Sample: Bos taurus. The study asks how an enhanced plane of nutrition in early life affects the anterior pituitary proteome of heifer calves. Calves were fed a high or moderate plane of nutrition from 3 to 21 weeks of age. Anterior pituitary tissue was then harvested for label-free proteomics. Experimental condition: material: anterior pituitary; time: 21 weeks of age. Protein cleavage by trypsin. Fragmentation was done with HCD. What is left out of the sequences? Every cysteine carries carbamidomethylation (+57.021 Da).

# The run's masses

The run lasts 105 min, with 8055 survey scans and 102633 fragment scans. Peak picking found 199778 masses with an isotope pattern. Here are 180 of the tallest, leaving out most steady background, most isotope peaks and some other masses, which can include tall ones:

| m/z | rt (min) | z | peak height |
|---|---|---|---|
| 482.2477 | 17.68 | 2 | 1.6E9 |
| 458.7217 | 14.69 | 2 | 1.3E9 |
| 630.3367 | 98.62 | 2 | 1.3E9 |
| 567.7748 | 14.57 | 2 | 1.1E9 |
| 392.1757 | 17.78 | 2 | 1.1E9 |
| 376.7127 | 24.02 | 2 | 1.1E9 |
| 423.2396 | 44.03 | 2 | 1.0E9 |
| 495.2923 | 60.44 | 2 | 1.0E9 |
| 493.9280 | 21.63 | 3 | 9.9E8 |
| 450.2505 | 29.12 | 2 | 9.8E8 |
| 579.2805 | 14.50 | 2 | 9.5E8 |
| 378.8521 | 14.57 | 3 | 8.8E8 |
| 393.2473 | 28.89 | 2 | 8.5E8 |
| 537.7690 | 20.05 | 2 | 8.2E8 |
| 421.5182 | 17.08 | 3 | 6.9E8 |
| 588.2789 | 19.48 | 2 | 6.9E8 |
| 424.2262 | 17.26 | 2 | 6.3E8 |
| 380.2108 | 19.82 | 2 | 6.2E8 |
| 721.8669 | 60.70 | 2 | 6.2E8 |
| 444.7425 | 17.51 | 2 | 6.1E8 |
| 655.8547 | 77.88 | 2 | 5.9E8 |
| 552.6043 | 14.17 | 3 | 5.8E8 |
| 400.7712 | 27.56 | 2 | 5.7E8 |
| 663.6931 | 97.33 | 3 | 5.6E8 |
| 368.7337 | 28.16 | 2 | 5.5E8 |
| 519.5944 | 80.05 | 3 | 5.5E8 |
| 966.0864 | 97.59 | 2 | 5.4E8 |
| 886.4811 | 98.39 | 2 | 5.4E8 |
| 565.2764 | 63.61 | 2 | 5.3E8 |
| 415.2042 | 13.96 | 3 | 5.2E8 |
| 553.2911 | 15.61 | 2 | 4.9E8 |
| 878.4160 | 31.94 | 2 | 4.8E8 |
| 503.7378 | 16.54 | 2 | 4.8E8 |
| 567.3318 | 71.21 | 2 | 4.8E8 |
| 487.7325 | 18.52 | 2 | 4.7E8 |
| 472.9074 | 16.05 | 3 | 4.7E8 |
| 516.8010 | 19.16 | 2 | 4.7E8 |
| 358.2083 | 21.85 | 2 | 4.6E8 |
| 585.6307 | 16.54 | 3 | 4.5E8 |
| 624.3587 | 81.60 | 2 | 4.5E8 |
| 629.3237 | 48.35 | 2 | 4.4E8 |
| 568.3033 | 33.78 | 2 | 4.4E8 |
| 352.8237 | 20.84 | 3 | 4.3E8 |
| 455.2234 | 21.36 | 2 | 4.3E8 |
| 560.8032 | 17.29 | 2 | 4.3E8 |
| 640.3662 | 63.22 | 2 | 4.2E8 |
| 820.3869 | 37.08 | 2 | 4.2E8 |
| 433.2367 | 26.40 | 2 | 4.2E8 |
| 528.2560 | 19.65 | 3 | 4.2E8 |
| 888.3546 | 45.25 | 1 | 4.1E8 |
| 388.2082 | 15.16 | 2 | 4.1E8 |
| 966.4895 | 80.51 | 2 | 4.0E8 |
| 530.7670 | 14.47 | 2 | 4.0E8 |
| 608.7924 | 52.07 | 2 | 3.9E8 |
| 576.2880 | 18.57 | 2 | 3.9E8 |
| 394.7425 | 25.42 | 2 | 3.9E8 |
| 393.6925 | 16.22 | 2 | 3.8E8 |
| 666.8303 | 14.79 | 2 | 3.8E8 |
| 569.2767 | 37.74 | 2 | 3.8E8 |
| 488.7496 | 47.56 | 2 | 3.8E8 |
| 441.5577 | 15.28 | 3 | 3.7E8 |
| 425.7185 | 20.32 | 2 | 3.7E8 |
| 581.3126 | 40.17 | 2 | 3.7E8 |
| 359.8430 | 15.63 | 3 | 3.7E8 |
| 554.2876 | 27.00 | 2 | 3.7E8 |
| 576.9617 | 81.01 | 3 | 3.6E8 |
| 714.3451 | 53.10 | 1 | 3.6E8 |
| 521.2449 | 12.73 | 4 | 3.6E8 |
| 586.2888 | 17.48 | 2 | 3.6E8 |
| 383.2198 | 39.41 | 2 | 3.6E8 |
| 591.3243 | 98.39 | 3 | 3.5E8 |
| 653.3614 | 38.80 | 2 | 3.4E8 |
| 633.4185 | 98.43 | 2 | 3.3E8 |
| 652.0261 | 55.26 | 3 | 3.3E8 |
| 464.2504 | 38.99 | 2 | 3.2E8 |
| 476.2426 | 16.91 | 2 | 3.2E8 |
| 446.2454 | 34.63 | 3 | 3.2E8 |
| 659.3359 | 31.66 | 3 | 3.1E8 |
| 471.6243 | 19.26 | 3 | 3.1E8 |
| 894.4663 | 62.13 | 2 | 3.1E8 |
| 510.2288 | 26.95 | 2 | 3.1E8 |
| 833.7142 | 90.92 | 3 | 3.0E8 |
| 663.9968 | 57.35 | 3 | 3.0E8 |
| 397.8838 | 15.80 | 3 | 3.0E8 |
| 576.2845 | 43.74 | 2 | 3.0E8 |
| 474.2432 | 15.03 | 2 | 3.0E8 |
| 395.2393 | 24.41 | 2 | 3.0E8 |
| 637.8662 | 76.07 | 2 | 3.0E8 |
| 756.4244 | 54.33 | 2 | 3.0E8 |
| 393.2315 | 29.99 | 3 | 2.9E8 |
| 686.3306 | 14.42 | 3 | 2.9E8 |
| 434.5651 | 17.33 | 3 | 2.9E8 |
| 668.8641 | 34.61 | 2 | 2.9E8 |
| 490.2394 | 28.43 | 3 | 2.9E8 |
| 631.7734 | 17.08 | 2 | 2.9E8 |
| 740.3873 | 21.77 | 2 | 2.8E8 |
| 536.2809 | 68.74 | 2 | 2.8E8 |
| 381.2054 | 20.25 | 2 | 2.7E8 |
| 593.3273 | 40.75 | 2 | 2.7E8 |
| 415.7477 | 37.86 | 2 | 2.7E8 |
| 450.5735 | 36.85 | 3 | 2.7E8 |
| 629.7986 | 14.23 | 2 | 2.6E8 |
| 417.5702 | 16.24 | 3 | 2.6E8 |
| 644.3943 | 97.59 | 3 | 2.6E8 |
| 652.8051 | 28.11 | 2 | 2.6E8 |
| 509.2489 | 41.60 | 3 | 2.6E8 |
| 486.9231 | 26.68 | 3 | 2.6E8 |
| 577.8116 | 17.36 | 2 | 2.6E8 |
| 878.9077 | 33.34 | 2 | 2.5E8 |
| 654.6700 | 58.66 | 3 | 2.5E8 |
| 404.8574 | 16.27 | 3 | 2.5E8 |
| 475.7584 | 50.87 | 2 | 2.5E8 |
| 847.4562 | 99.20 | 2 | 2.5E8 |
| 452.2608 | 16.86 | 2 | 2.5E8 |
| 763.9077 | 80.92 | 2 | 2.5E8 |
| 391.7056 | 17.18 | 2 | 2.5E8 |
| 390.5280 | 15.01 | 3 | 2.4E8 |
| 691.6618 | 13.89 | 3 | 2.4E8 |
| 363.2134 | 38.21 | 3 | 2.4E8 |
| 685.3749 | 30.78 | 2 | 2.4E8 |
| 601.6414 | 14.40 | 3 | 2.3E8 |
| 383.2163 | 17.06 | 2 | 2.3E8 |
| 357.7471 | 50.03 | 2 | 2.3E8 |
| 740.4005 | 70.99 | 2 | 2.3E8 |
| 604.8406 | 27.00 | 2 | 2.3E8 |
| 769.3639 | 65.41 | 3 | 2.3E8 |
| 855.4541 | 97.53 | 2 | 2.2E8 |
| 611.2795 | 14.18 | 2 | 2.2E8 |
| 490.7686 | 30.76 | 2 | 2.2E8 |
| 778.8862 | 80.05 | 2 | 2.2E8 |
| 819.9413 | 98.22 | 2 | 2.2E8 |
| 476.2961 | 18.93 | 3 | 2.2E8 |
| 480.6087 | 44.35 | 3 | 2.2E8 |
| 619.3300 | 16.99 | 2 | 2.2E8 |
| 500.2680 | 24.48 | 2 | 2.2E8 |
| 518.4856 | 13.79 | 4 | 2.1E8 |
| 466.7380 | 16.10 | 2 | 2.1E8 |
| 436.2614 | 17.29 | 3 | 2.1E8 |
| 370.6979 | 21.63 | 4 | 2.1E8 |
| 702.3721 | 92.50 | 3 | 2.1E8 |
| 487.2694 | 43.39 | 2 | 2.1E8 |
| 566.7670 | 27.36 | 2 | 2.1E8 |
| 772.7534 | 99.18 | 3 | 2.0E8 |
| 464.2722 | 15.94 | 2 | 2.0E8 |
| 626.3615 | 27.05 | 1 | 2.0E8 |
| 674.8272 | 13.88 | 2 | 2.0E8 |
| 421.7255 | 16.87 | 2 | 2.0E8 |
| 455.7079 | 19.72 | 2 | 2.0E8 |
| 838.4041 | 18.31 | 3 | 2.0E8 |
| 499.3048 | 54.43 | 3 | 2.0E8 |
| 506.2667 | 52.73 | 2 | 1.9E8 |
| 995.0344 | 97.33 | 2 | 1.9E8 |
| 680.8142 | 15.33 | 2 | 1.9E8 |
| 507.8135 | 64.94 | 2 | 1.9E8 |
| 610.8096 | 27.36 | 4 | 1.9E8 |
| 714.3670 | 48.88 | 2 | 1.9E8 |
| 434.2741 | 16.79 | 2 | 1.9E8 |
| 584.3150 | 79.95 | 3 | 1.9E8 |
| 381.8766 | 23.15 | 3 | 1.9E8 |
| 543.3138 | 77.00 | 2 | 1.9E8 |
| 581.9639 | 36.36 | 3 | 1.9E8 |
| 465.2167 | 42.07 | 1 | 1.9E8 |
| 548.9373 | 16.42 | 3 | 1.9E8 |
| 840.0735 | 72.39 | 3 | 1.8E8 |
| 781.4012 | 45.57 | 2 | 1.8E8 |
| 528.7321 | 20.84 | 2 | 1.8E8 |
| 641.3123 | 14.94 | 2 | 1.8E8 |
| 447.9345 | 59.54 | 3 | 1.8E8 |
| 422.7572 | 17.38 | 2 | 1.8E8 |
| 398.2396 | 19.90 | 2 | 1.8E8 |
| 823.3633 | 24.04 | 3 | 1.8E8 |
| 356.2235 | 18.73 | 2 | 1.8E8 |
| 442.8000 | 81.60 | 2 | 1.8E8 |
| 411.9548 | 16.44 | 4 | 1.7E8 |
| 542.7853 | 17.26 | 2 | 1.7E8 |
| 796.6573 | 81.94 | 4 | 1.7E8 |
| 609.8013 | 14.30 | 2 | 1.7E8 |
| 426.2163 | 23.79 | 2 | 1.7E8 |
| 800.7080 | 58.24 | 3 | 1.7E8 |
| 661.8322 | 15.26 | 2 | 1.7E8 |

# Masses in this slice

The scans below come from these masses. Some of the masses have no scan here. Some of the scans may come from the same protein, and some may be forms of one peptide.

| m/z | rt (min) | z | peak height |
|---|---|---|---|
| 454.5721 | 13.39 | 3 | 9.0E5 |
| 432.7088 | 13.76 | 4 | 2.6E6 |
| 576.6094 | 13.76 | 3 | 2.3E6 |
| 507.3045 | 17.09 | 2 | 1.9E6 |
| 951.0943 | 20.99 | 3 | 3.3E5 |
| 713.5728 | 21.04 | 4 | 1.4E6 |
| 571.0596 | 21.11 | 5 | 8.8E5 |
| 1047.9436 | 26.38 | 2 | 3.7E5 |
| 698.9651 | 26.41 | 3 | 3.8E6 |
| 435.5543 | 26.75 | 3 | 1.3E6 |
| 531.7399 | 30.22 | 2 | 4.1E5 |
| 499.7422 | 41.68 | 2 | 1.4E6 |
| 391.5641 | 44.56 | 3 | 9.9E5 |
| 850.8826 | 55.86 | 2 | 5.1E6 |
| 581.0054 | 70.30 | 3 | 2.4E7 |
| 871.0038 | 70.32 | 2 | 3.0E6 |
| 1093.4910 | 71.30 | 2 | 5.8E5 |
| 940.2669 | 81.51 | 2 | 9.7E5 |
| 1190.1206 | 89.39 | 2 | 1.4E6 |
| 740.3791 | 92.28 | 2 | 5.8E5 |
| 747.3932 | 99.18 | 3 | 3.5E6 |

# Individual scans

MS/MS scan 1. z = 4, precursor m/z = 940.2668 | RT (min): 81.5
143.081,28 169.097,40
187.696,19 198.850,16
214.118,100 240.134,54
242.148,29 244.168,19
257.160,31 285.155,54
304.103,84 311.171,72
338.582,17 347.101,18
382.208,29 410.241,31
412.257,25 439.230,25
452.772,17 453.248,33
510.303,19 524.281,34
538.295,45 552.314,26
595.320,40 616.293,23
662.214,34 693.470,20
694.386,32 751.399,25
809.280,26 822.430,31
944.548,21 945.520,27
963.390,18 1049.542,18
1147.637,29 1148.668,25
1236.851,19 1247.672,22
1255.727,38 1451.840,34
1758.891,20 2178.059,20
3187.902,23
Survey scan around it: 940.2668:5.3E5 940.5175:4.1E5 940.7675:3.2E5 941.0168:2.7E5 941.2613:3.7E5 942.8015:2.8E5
Interpreted peaks: 214.118 -> b3; 311.171 -> int(AAAP); 285.155 -> b4; 240.134 -> int(AAP); 595.320 -> b8; 1255.727 -> y12; 524.281 -> b7; 1451.840 -> y14; 453.248 -> b6; 694.386 -> b9; 410.241 -> int(PAAAV); 257.160 -> a4; 1147.637 -> y22²⁺; 242.148 -> int(AAV); 382.208 -> b5; 143.081 -> b2; 412.257 -> y4; 751.399 -> b10; 944.548 -> y9; 244.168 -> y2
Candidates:
* AAAAPAAAVGAPSAEGSLPQPGVHNLPVPTLFGTVKPAPK via the M+1 peak [90%]

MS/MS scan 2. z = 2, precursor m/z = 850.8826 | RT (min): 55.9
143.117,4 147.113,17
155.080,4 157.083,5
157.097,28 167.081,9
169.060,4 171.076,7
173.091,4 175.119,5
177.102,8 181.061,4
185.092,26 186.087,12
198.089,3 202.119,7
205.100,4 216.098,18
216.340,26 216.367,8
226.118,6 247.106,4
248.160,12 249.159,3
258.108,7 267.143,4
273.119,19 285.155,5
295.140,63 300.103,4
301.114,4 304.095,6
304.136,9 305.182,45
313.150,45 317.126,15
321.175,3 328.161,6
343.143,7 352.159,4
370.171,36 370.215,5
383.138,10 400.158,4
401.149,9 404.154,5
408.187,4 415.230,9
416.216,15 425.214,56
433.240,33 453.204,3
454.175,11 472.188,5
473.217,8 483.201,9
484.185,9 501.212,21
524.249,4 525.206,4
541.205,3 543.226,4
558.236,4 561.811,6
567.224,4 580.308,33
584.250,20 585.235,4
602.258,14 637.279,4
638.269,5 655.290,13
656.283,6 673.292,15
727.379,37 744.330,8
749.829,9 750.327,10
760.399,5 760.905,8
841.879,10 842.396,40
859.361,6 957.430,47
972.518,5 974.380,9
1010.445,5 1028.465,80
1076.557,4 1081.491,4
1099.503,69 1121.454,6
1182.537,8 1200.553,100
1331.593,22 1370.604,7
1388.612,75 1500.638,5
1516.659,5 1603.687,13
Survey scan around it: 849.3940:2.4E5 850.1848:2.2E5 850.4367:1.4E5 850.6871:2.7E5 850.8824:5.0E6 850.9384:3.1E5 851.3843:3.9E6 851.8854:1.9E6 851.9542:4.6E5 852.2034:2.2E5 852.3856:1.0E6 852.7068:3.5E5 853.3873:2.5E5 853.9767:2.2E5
Interpreted peaks: 1200.553 -> y11; 1028.465 -> y9; 1388.612 -> y13; 1099.503 -> y10; 295.140 -> b3-H2O; 957.430 -> y8; 313.150 -> b3; 305.182 -> y3; 842.396 -> y7; 727.379 -> y6; 370.171 -> b4; 433.240 -> y4; 580.308 -> y5; 157.097 -> a2; 185.092 -> b2; 1331.593 -> y12; 501.212 -> b5; 584.250 -> b6-H2O; 273.119 -> int(SQG); 216.098 -> int(SQ); 147.113 -> y1; 673.292 -> b7; 317.126 -> int(QGM); 416.216 -> y4-NH3; 602.258 -> b6; 655.290 -> b7-H2O; 248.160 -> y2; 186.087 -> int(QG); 841.879 -> precursor-H2O²⁺; 750.327 -> y14-NH3²⁺; 167.081 -> b2-H2O; 483.201 -> b5-H2O; 484.185 -> b5-NH3; 974.380 -> b10; 749.829 -> y14-H2O²⁺; 415.230 -> y4-H2O; 744.330 -> b8; 473.217 -> a5; 1182.537 -> y11-H2O; 1370.604 -> y13-H2O; 258.108 -> int(AAD); 859.361 -> b9; 1121.454 -> b11; 285.155 -> a3; 1516.659 -> y14; 1081.491 -> y10-H2O; 352.159 -> b4-H2O; 585.235 -> b6-NH3; 155.080 -> int(TA-H2O); 173.091 -> int(TA); 198.089 -> int(SQ-H2O)
Candidates:
* PSQGMTAADDFFQGTK [99%]

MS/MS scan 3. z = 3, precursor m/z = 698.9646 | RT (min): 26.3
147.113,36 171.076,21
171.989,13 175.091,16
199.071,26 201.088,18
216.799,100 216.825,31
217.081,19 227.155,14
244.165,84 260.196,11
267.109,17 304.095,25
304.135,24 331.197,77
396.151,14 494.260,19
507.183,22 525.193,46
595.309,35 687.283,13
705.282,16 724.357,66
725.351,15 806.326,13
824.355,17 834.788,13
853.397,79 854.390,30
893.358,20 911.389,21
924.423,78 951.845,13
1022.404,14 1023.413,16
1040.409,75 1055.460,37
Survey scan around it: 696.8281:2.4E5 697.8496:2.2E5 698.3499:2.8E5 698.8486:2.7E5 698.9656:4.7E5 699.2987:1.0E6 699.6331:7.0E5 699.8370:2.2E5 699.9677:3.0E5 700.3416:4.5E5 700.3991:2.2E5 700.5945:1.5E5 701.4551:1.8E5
Interpreted peaks: 244.165 -> y2; 853.397 -> y7; 924.423 -> y8; 331.197 -> y3; 1040.409 -> b9; 724.357 -> y6; 525.193 -> b4; 1055.460 -> y9; 147.113 -> y1; 595.309 -> y5; 199.071 -> int(SE-H2O); 507.183 -> b4-H2O; 893.358 -> b8-H2O; 217.081 -> int(SE); 494.260 -> y4; 201.088 -> int(AE); 267.109 -> b2; 705.282 -> b6-H2O; 1023.413 -> b9-H2O+i; 1022.404 -> b9-H2O; 396.151 -> b3; 806.326 -> b7-H2O
Candidates:
* EHEEPTTSEMAEETYSPK [99%]

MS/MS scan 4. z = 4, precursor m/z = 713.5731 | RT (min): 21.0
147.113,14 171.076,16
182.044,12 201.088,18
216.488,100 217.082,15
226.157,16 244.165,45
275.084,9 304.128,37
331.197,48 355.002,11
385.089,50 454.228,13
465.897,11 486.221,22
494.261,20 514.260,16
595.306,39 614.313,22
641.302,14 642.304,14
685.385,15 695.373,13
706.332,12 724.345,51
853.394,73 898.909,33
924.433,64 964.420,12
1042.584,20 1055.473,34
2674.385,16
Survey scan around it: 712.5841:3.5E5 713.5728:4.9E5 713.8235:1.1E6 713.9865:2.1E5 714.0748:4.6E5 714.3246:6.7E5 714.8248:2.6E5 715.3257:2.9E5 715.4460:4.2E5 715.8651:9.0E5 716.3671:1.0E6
Compared with scan 3, this peptide measures about 756.39 Da heavier. Shared peaks include scan 3's y2, y3, y4, y5, y6, y7, y8 and y9.
Interpreted peaks: 853.394 -> y7; 924.433 -> y8; 724.345 -> y6; 331.197 -> y3; 244.165 -> y2; 595.306 -> y5; 1055.473 -> y9; 898.909 -> b15²⁺; 494.261 -> y4; 201.088 -> int(AE); 514.260 -> b4; 226.157 -> y2-H2O; 217.082 -> int(SE); 641.302 -> b10²⁺; 147.113 -> y1; 964.420 -> b16²⁺; 706.332 -> y6-H2O
Candidates:
* IERDSREHEEPTTSEMAEETYSPK [90%]

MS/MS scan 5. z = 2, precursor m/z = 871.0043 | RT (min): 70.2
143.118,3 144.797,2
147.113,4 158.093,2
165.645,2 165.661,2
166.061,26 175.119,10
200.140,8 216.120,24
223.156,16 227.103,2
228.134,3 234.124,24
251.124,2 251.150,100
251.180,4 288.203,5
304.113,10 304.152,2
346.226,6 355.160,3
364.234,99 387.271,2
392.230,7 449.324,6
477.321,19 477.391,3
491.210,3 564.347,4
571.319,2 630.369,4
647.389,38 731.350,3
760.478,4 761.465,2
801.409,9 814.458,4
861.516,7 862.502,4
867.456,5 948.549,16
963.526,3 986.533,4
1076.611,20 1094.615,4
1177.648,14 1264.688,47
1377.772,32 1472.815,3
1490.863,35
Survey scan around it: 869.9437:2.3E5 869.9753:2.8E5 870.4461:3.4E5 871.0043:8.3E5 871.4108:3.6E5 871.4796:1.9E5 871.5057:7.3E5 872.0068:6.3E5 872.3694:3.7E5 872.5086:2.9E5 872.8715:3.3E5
Interpreted peaks: 251.150 -> b2; 364.234 -> b3; 1264.688 -> y11; 647.389 -> y5; 1490.863 -> y13; 1377.772 -> y12; 1076.611 -> y9; 477.321 -> b4; 223.156 -> a2; 948.549 -> y8; 1177.648 -> y10; 175.119 -> y1; 861.516 -> y7; 346.226 -> b3-H2O; 449.324 -> a4; 288.203 -> y2; 564.347 -> b5; 814.458 -> y14²⁺; 1094.615 -> b10; 760.478 -> y6; 630.369 -> y5-NH3; 862.502 -> precursor-NH3²⁺; 963.526 -> b9-H2O; 387.271 -> y3; 158.093 -> y1-NH3
Candidates:
* IHLISTQSTIPYVLR [99%]

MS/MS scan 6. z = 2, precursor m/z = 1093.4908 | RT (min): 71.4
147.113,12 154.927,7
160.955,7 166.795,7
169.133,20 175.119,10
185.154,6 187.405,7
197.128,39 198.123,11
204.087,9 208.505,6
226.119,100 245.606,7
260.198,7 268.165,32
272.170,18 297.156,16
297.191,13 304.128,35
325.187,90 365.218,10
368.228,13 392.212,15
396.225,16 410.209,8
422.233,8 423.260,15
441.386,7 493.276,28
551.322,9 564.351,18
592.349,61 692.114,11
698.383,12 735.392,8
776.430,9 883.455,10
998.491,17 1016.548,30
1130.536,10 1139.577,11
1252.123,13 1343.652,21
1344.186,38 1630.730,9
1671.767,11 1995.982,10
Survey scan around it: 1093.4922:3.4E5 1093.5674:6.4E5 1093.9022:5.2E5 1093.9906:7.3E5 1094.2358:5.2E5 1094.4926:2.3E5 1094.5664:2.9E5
Interpreted peaks: 998.491 -> y8; 423.260 -> y3; 698.383 -> y5; 147.113 -> y1; 883.455 -> y7; 1630.730 -> y14; 551.322 -> y4; 260.198 -> y2
Candidates:
* AQGNQGCNGGLMDNAFQYIK [90%]

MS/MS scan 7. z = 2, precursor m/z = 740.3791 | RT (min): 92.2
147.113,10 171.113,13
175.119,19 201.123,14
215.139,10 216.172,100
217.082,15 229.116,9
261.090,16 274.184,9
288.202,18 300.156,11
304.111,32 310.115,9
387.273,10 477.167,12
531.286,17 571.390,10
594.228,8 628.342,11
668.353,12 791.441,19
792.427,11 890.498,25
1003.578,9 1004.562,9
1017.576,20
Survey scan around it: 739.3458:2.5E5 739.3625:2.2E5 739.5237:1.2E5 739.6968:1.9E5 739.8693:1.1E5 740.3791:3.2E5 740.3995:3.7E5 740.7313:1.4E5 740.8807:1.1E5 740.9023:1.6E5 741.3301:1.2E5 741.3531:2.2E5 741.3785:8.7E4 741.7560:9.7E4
Interpreted peaks: 890.498 -> y7; 175.119 -> y1; 791.441 -> y6; 288.202 -> y2; 531.286 -> y4; 217.082 -> b2; 477.167 -> b4; 1003.578 -> y8
Candidates:
* SEMEIVFLENLR [99%]

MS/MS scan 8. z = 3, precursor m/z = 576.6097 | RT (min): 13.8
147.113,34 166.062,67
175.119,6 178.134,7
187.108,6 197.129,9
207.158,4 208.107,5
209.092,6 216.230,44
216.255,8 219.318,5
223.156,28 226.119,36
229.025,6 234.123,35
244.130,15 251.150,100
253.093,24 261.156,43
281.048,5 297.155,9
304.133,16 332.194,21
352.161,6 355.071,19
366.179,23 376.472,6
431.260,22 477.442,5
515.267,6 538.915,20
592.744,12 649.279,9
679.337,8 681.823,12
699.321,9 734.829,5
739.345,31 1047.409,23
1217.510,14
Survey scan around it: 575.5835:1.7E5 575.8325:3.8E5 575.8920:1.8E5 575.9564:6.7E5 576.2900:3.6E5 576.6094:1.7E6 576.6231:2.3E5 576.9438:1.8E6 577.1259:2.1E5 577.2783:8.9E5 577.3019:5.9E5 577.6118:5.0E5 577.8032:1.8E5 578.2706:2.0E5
Interpreted peaks: 251.150 -> b2; 261.156 -> y2; 147.113 -> y1; 739.345 -> y13²⁺; 223.156 -> a2; 253.093 -> int(HD); 366.179 -> b3; 431.260 -> y4; 332.194 -> y3; 538.915 -> y14³⁺; 244.130 -> y2-NH3; 681.823 -> y12²⁺; 649.279 -> b11²⁺; 352.161 -> int(HDV)
Candidates:
* IHDVTGRDCQDVANK [90%]

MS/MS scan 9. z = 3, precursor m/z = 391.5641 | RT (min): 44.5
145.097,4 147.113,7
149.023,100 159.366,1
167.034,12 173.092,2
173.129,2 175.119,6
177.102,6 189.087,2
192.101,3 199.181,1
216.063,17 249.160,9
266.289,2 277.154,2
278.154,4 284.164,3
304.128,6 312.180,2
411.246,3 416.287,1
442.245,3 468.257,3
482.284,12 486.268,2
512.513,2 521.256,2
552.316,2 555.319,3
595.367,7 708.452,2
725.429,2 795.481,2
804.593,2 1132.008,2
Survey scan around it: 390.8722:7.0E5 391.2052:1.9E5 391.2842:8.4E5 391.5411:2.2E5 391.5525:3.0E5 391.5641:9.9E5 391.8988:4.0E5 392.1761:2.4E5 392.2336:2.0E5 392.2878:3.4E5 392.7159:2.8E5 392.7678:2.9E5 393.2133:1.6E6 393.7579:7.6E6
Interpreted peaks: 482.284 -> y4; 249.160 -> a2; 595.367 -> y5; 175.119 -> y1; 411.246 -> y3; 708.452 -> y6; 795.481 -> y7; 312.180 -> y2; 277.154 -> b2
Candidates:
* LYTSLIAVHR [99%]

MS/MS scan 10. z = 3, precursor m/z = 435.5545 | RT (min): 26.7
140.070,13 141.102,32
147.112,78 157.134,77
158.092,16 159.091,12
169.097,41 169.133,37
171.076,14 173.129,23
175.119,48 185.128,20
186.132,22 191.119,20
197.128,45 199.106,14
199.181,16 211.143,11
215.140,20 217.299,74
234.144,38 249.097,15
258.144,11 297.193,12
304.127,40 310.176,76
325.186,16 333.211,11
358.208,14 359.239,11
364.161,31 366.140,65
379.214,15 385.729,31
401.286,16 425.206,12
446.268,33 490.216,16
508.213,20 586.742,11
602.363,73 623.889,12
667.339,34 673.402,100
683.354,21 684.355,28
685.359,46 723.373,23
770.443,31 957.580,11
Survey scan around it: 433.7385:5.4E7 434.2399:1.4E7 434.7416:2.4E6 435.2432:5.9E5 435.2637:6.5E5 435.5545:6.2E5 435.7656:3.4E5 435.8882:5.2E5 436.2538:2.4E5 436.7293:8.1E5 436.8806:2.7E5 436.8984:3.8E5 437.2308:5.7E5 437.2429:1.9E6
Interpreted peaks: -
Candidates: unknown

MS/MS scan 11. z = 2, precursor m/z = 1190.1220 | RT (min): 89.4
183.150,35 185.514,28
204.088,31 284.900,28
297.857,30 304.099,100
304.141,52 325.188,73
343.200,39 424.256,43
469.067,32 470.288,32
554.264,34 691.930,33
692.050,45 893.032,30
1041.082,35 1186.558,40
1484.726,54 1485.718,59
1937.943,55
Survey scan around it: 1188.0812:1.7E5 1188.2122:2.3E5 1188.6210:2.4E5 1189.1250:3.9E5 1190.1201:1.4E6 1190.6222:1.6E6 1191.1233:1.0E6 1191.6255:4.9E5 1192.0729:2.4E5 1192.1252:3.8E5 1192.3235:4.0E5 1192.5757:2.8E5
Interpreted peaks: 325.188 -> b4-H2O; 1485.718 -> y13+i; 1937.943 -> y18; 1484.726 -> y13; 424.256 -> b5-H2O; 343.200 -> b4
Candidates:
* AVATVGPISVAIDAGHTSFQFYK [60%]
* none of these [40%]

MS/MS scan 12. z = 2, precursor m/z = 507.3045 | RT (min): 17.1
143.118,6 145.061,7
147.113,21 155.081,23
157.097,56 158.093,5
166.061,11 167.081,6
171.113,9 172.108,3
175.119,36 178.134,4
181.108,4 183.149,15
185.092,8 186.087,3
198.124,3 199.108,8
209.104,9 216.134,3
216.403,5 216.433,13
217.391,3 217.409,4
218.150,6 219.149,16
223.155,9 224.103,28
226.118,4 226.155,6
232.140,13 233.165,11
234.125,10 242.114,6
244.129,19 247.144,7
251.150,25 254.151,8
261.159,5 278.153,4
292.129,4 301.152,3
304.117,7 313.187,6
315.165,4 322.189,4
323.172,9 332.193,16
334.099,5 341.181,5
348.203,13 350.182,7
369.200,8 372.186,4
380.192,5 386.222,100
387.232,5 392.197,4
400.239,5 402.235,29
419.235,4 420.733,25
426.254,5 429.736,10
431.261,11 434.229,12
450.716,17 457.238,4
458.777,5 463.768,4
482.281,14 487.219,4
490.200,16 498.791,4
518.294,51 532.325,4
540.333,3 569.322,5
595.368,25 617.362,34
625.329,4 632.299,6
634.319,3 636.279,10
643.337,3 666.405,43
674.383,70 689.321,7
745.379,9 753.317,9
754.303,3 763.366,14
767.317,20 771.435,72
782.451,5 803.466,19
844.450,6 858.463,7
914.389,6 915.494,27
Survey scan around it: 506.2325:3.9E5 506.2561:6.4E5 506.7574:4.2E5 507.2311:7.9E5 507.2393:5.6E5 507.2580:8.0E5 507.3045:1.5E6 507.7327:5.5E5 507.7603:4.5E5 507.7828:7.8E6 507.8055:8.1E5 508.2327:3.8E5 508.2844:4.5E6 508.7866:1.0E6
Interpreted peaks: 666.405 -> y6; 175.119 -> y1; 402.235 -> y7²⁺; 595.368 -> y5; 803.466 -> y7; 183.149 -> a2; 482.281 -> y4; 232.140 -> y2; 348.203 -> b3; 369.200 -> y3; 458.777 -> y8²⁺; 158.093 -> y1-NH3; 419.235 -> b4; 498.791 -> precursor-NH3²⁺; 532.325 -> b5
Candidates:
* PLHALLHGR [99%]

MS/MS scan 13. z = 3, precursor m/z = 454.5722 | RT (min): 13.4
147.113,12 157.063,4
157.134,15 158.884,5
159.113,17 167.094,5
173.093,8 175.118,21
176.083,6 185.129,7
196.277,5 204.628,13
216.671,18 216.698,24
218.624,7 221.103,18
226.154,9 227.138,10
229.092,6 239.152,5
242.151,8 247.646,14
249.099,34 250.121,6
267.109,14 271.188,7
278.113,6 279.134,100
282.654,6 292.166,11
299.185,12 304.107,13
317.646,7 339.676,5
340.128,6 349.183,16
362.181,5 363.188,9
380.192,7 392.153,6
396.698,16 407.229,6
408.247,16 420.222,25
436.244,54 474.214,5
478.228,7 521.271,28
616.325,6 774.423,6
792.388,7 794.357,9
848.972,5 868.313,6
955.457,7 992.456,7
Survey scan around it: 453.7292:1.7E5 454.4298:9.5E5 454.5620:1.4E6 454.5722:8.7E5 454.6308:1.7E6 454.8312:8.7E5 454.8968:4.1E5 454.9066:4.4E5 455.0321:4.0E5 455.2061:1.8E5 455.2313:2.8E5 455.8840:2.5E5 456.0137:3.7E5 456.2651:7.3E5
Interpreted peaks: 521.271 -> y5; 420.222 -> y4; 175.118 -> y1; 349.183 -> y3; 794.357 -> y8; 242.151 -> b2; 992.456 -> y10
Candidates:
* LQKPTDSATASSR [99%]

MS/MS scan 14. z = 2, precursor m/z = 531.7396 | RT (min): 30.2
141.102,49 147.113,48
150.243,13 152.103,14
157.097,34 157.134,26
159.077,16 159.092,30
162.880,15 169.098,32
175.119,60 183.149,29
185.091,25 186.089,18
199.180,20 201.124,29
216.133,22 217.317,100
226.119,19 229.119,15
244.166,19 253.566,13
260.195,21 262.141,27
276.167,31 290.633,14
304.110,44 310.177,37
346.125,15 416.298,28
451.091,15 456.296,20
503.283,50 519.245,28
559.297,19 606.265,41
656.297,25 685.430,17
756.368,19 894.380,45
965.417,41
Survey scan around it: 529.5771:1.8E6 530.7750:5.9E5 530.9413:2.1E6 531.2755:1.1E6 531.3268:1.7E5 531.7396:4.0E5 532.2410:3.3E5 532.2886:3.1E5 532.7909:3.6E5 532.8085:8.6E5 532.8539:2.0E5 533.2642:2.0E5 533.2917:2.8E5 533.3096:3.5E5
Interpreted peaks: -
Candidates: none found

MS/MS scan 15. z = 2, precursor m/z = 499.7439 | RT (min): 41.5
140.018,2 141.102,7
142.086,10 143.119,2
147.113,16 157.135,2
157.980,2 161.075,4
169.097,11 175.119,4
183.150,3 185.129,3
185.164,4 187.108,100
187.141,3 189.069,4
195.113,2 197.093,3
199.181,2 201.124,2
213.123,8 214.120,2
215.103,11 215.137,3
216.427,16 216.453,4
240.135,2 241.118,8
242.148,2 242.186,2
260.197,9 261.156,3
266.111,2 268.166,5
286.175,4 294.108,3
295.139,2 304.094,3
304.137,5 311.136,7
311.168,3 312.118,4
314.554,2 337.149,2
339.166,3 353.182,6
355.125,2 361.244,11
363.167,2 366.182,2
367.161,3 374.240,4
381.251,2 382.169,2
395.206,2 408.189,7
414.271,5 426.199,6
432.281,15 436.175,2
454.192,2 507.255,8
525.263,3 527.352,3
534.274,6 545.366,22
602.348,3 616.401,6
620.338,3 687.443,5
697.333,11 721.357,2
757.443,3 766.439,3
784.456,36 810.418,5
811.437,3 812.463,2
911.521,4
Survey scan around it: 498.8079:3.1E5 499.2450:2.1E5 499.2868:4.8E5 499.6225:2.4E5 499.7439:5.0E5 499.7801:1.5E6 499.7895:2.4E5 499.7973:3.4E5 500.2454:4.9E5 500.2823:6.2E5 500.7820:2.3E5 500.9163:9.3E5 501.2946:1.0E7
Interpreted peaks: 187.108 -> y2-NH3; 147.113 -> y1; 697.333 -> y6; 534.274 -> y5; 810.418 -> y7; 374.240 -> y4; 189.069 -> b2; 161.075 -> a2; 261.156 -> y3
Candidates:
* GMIYCLGGK [99%]

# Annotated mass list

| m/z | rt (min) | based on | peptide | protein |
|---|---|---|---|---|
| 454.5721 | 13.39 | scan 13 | LQKPTDSATASSR | ZC3H4 |
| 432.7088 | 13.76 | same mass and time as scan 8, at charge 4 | IHDVTGRDCQDVANK | FGG |
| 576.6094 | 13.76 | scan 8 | IHDVTGRDCQDVANK | FGG |
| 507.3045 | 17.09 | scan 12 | PLHALLHGR | IGFBP5 |
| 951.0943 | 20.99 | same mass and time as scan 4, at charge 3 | IERDSREHEEPTTSEMAEETYSPK | IGFBP5 |
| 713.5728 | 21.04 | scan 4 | IERDSREHEEPTTSEMAEETYSPK | IGFBP5 |
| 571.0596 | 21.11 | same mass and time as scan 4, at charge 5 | IERDSREHEEPTTSEMAEETYSPK | IGFBP5 |
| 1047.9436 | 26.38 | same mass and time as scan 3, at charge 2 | EHEEPTTSEMAEETYSPK | IGFBP5 |
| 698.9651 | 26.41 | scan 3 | EHEEPTTSEMAEETYSPK | IGFBP5 |
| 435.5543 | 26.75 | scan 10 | not assigned | - |
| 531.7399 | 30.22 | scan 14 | not assigned | - |
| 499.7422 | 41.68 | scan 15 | GMIYCLGGK | BBS5 |
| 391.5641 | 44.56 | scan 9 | LYTSLIAVHR | BBS5 |
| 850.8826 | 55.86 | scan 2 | PSQGMTAADDFFQGTK | CRMP1 |
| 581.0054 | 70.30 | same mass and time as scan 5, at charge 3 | IHLISTQSTIPYVLR | a variant or close relative of FGG |
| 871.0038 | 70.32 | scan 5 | IHLISTQSTIPYVLR | a variant or close relative of FGG |
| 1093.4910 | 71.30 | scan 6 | AQGNQGCNGGLMDNAFQYIK | CTSL (or a close relative) |
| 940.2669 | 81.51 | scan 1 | AAAAPAAAVGAPSAEGSLPQPGVHNLPVPTLFGTVKPAPK via the M+1 peak | ZC3H4 |
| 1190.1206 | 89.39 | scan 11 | AVATVGPISVAIDAGHTSFQFYK (uncertain) | CTSL (or a close relative), if the peptide is right |
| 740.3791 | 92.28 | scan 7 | SEMEIVFLENLR | HYI |
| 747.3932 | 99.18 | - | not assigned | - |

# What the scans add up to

- Scans 1 and 13: 2 peptides of Zinc finger CCCH domain-containing protein 4 (ZC3H4, A0AAA9SY77). These scans cover residues 1093-1105 and 1238-1277 of its 1316 residues.
- Scans 3, 4 and 12: 3 peptides of Insulin-like growth factor-binding protein 5 (IGFBP5, Q05717). These scans cover residues 88-96 and 111-134 of its 271 residues.
- Scans 5 and 8: 2 peptides of Fibrinogen gamma-B chain (FGG, P12799) or of its close relatives.
- Scans 9 and 15: 2 peptides of BBSome complex member BBS5 (BBS5, A0AAF6DLZ6). These scans cover residues 120-129 and 759-767 of its 918 residues.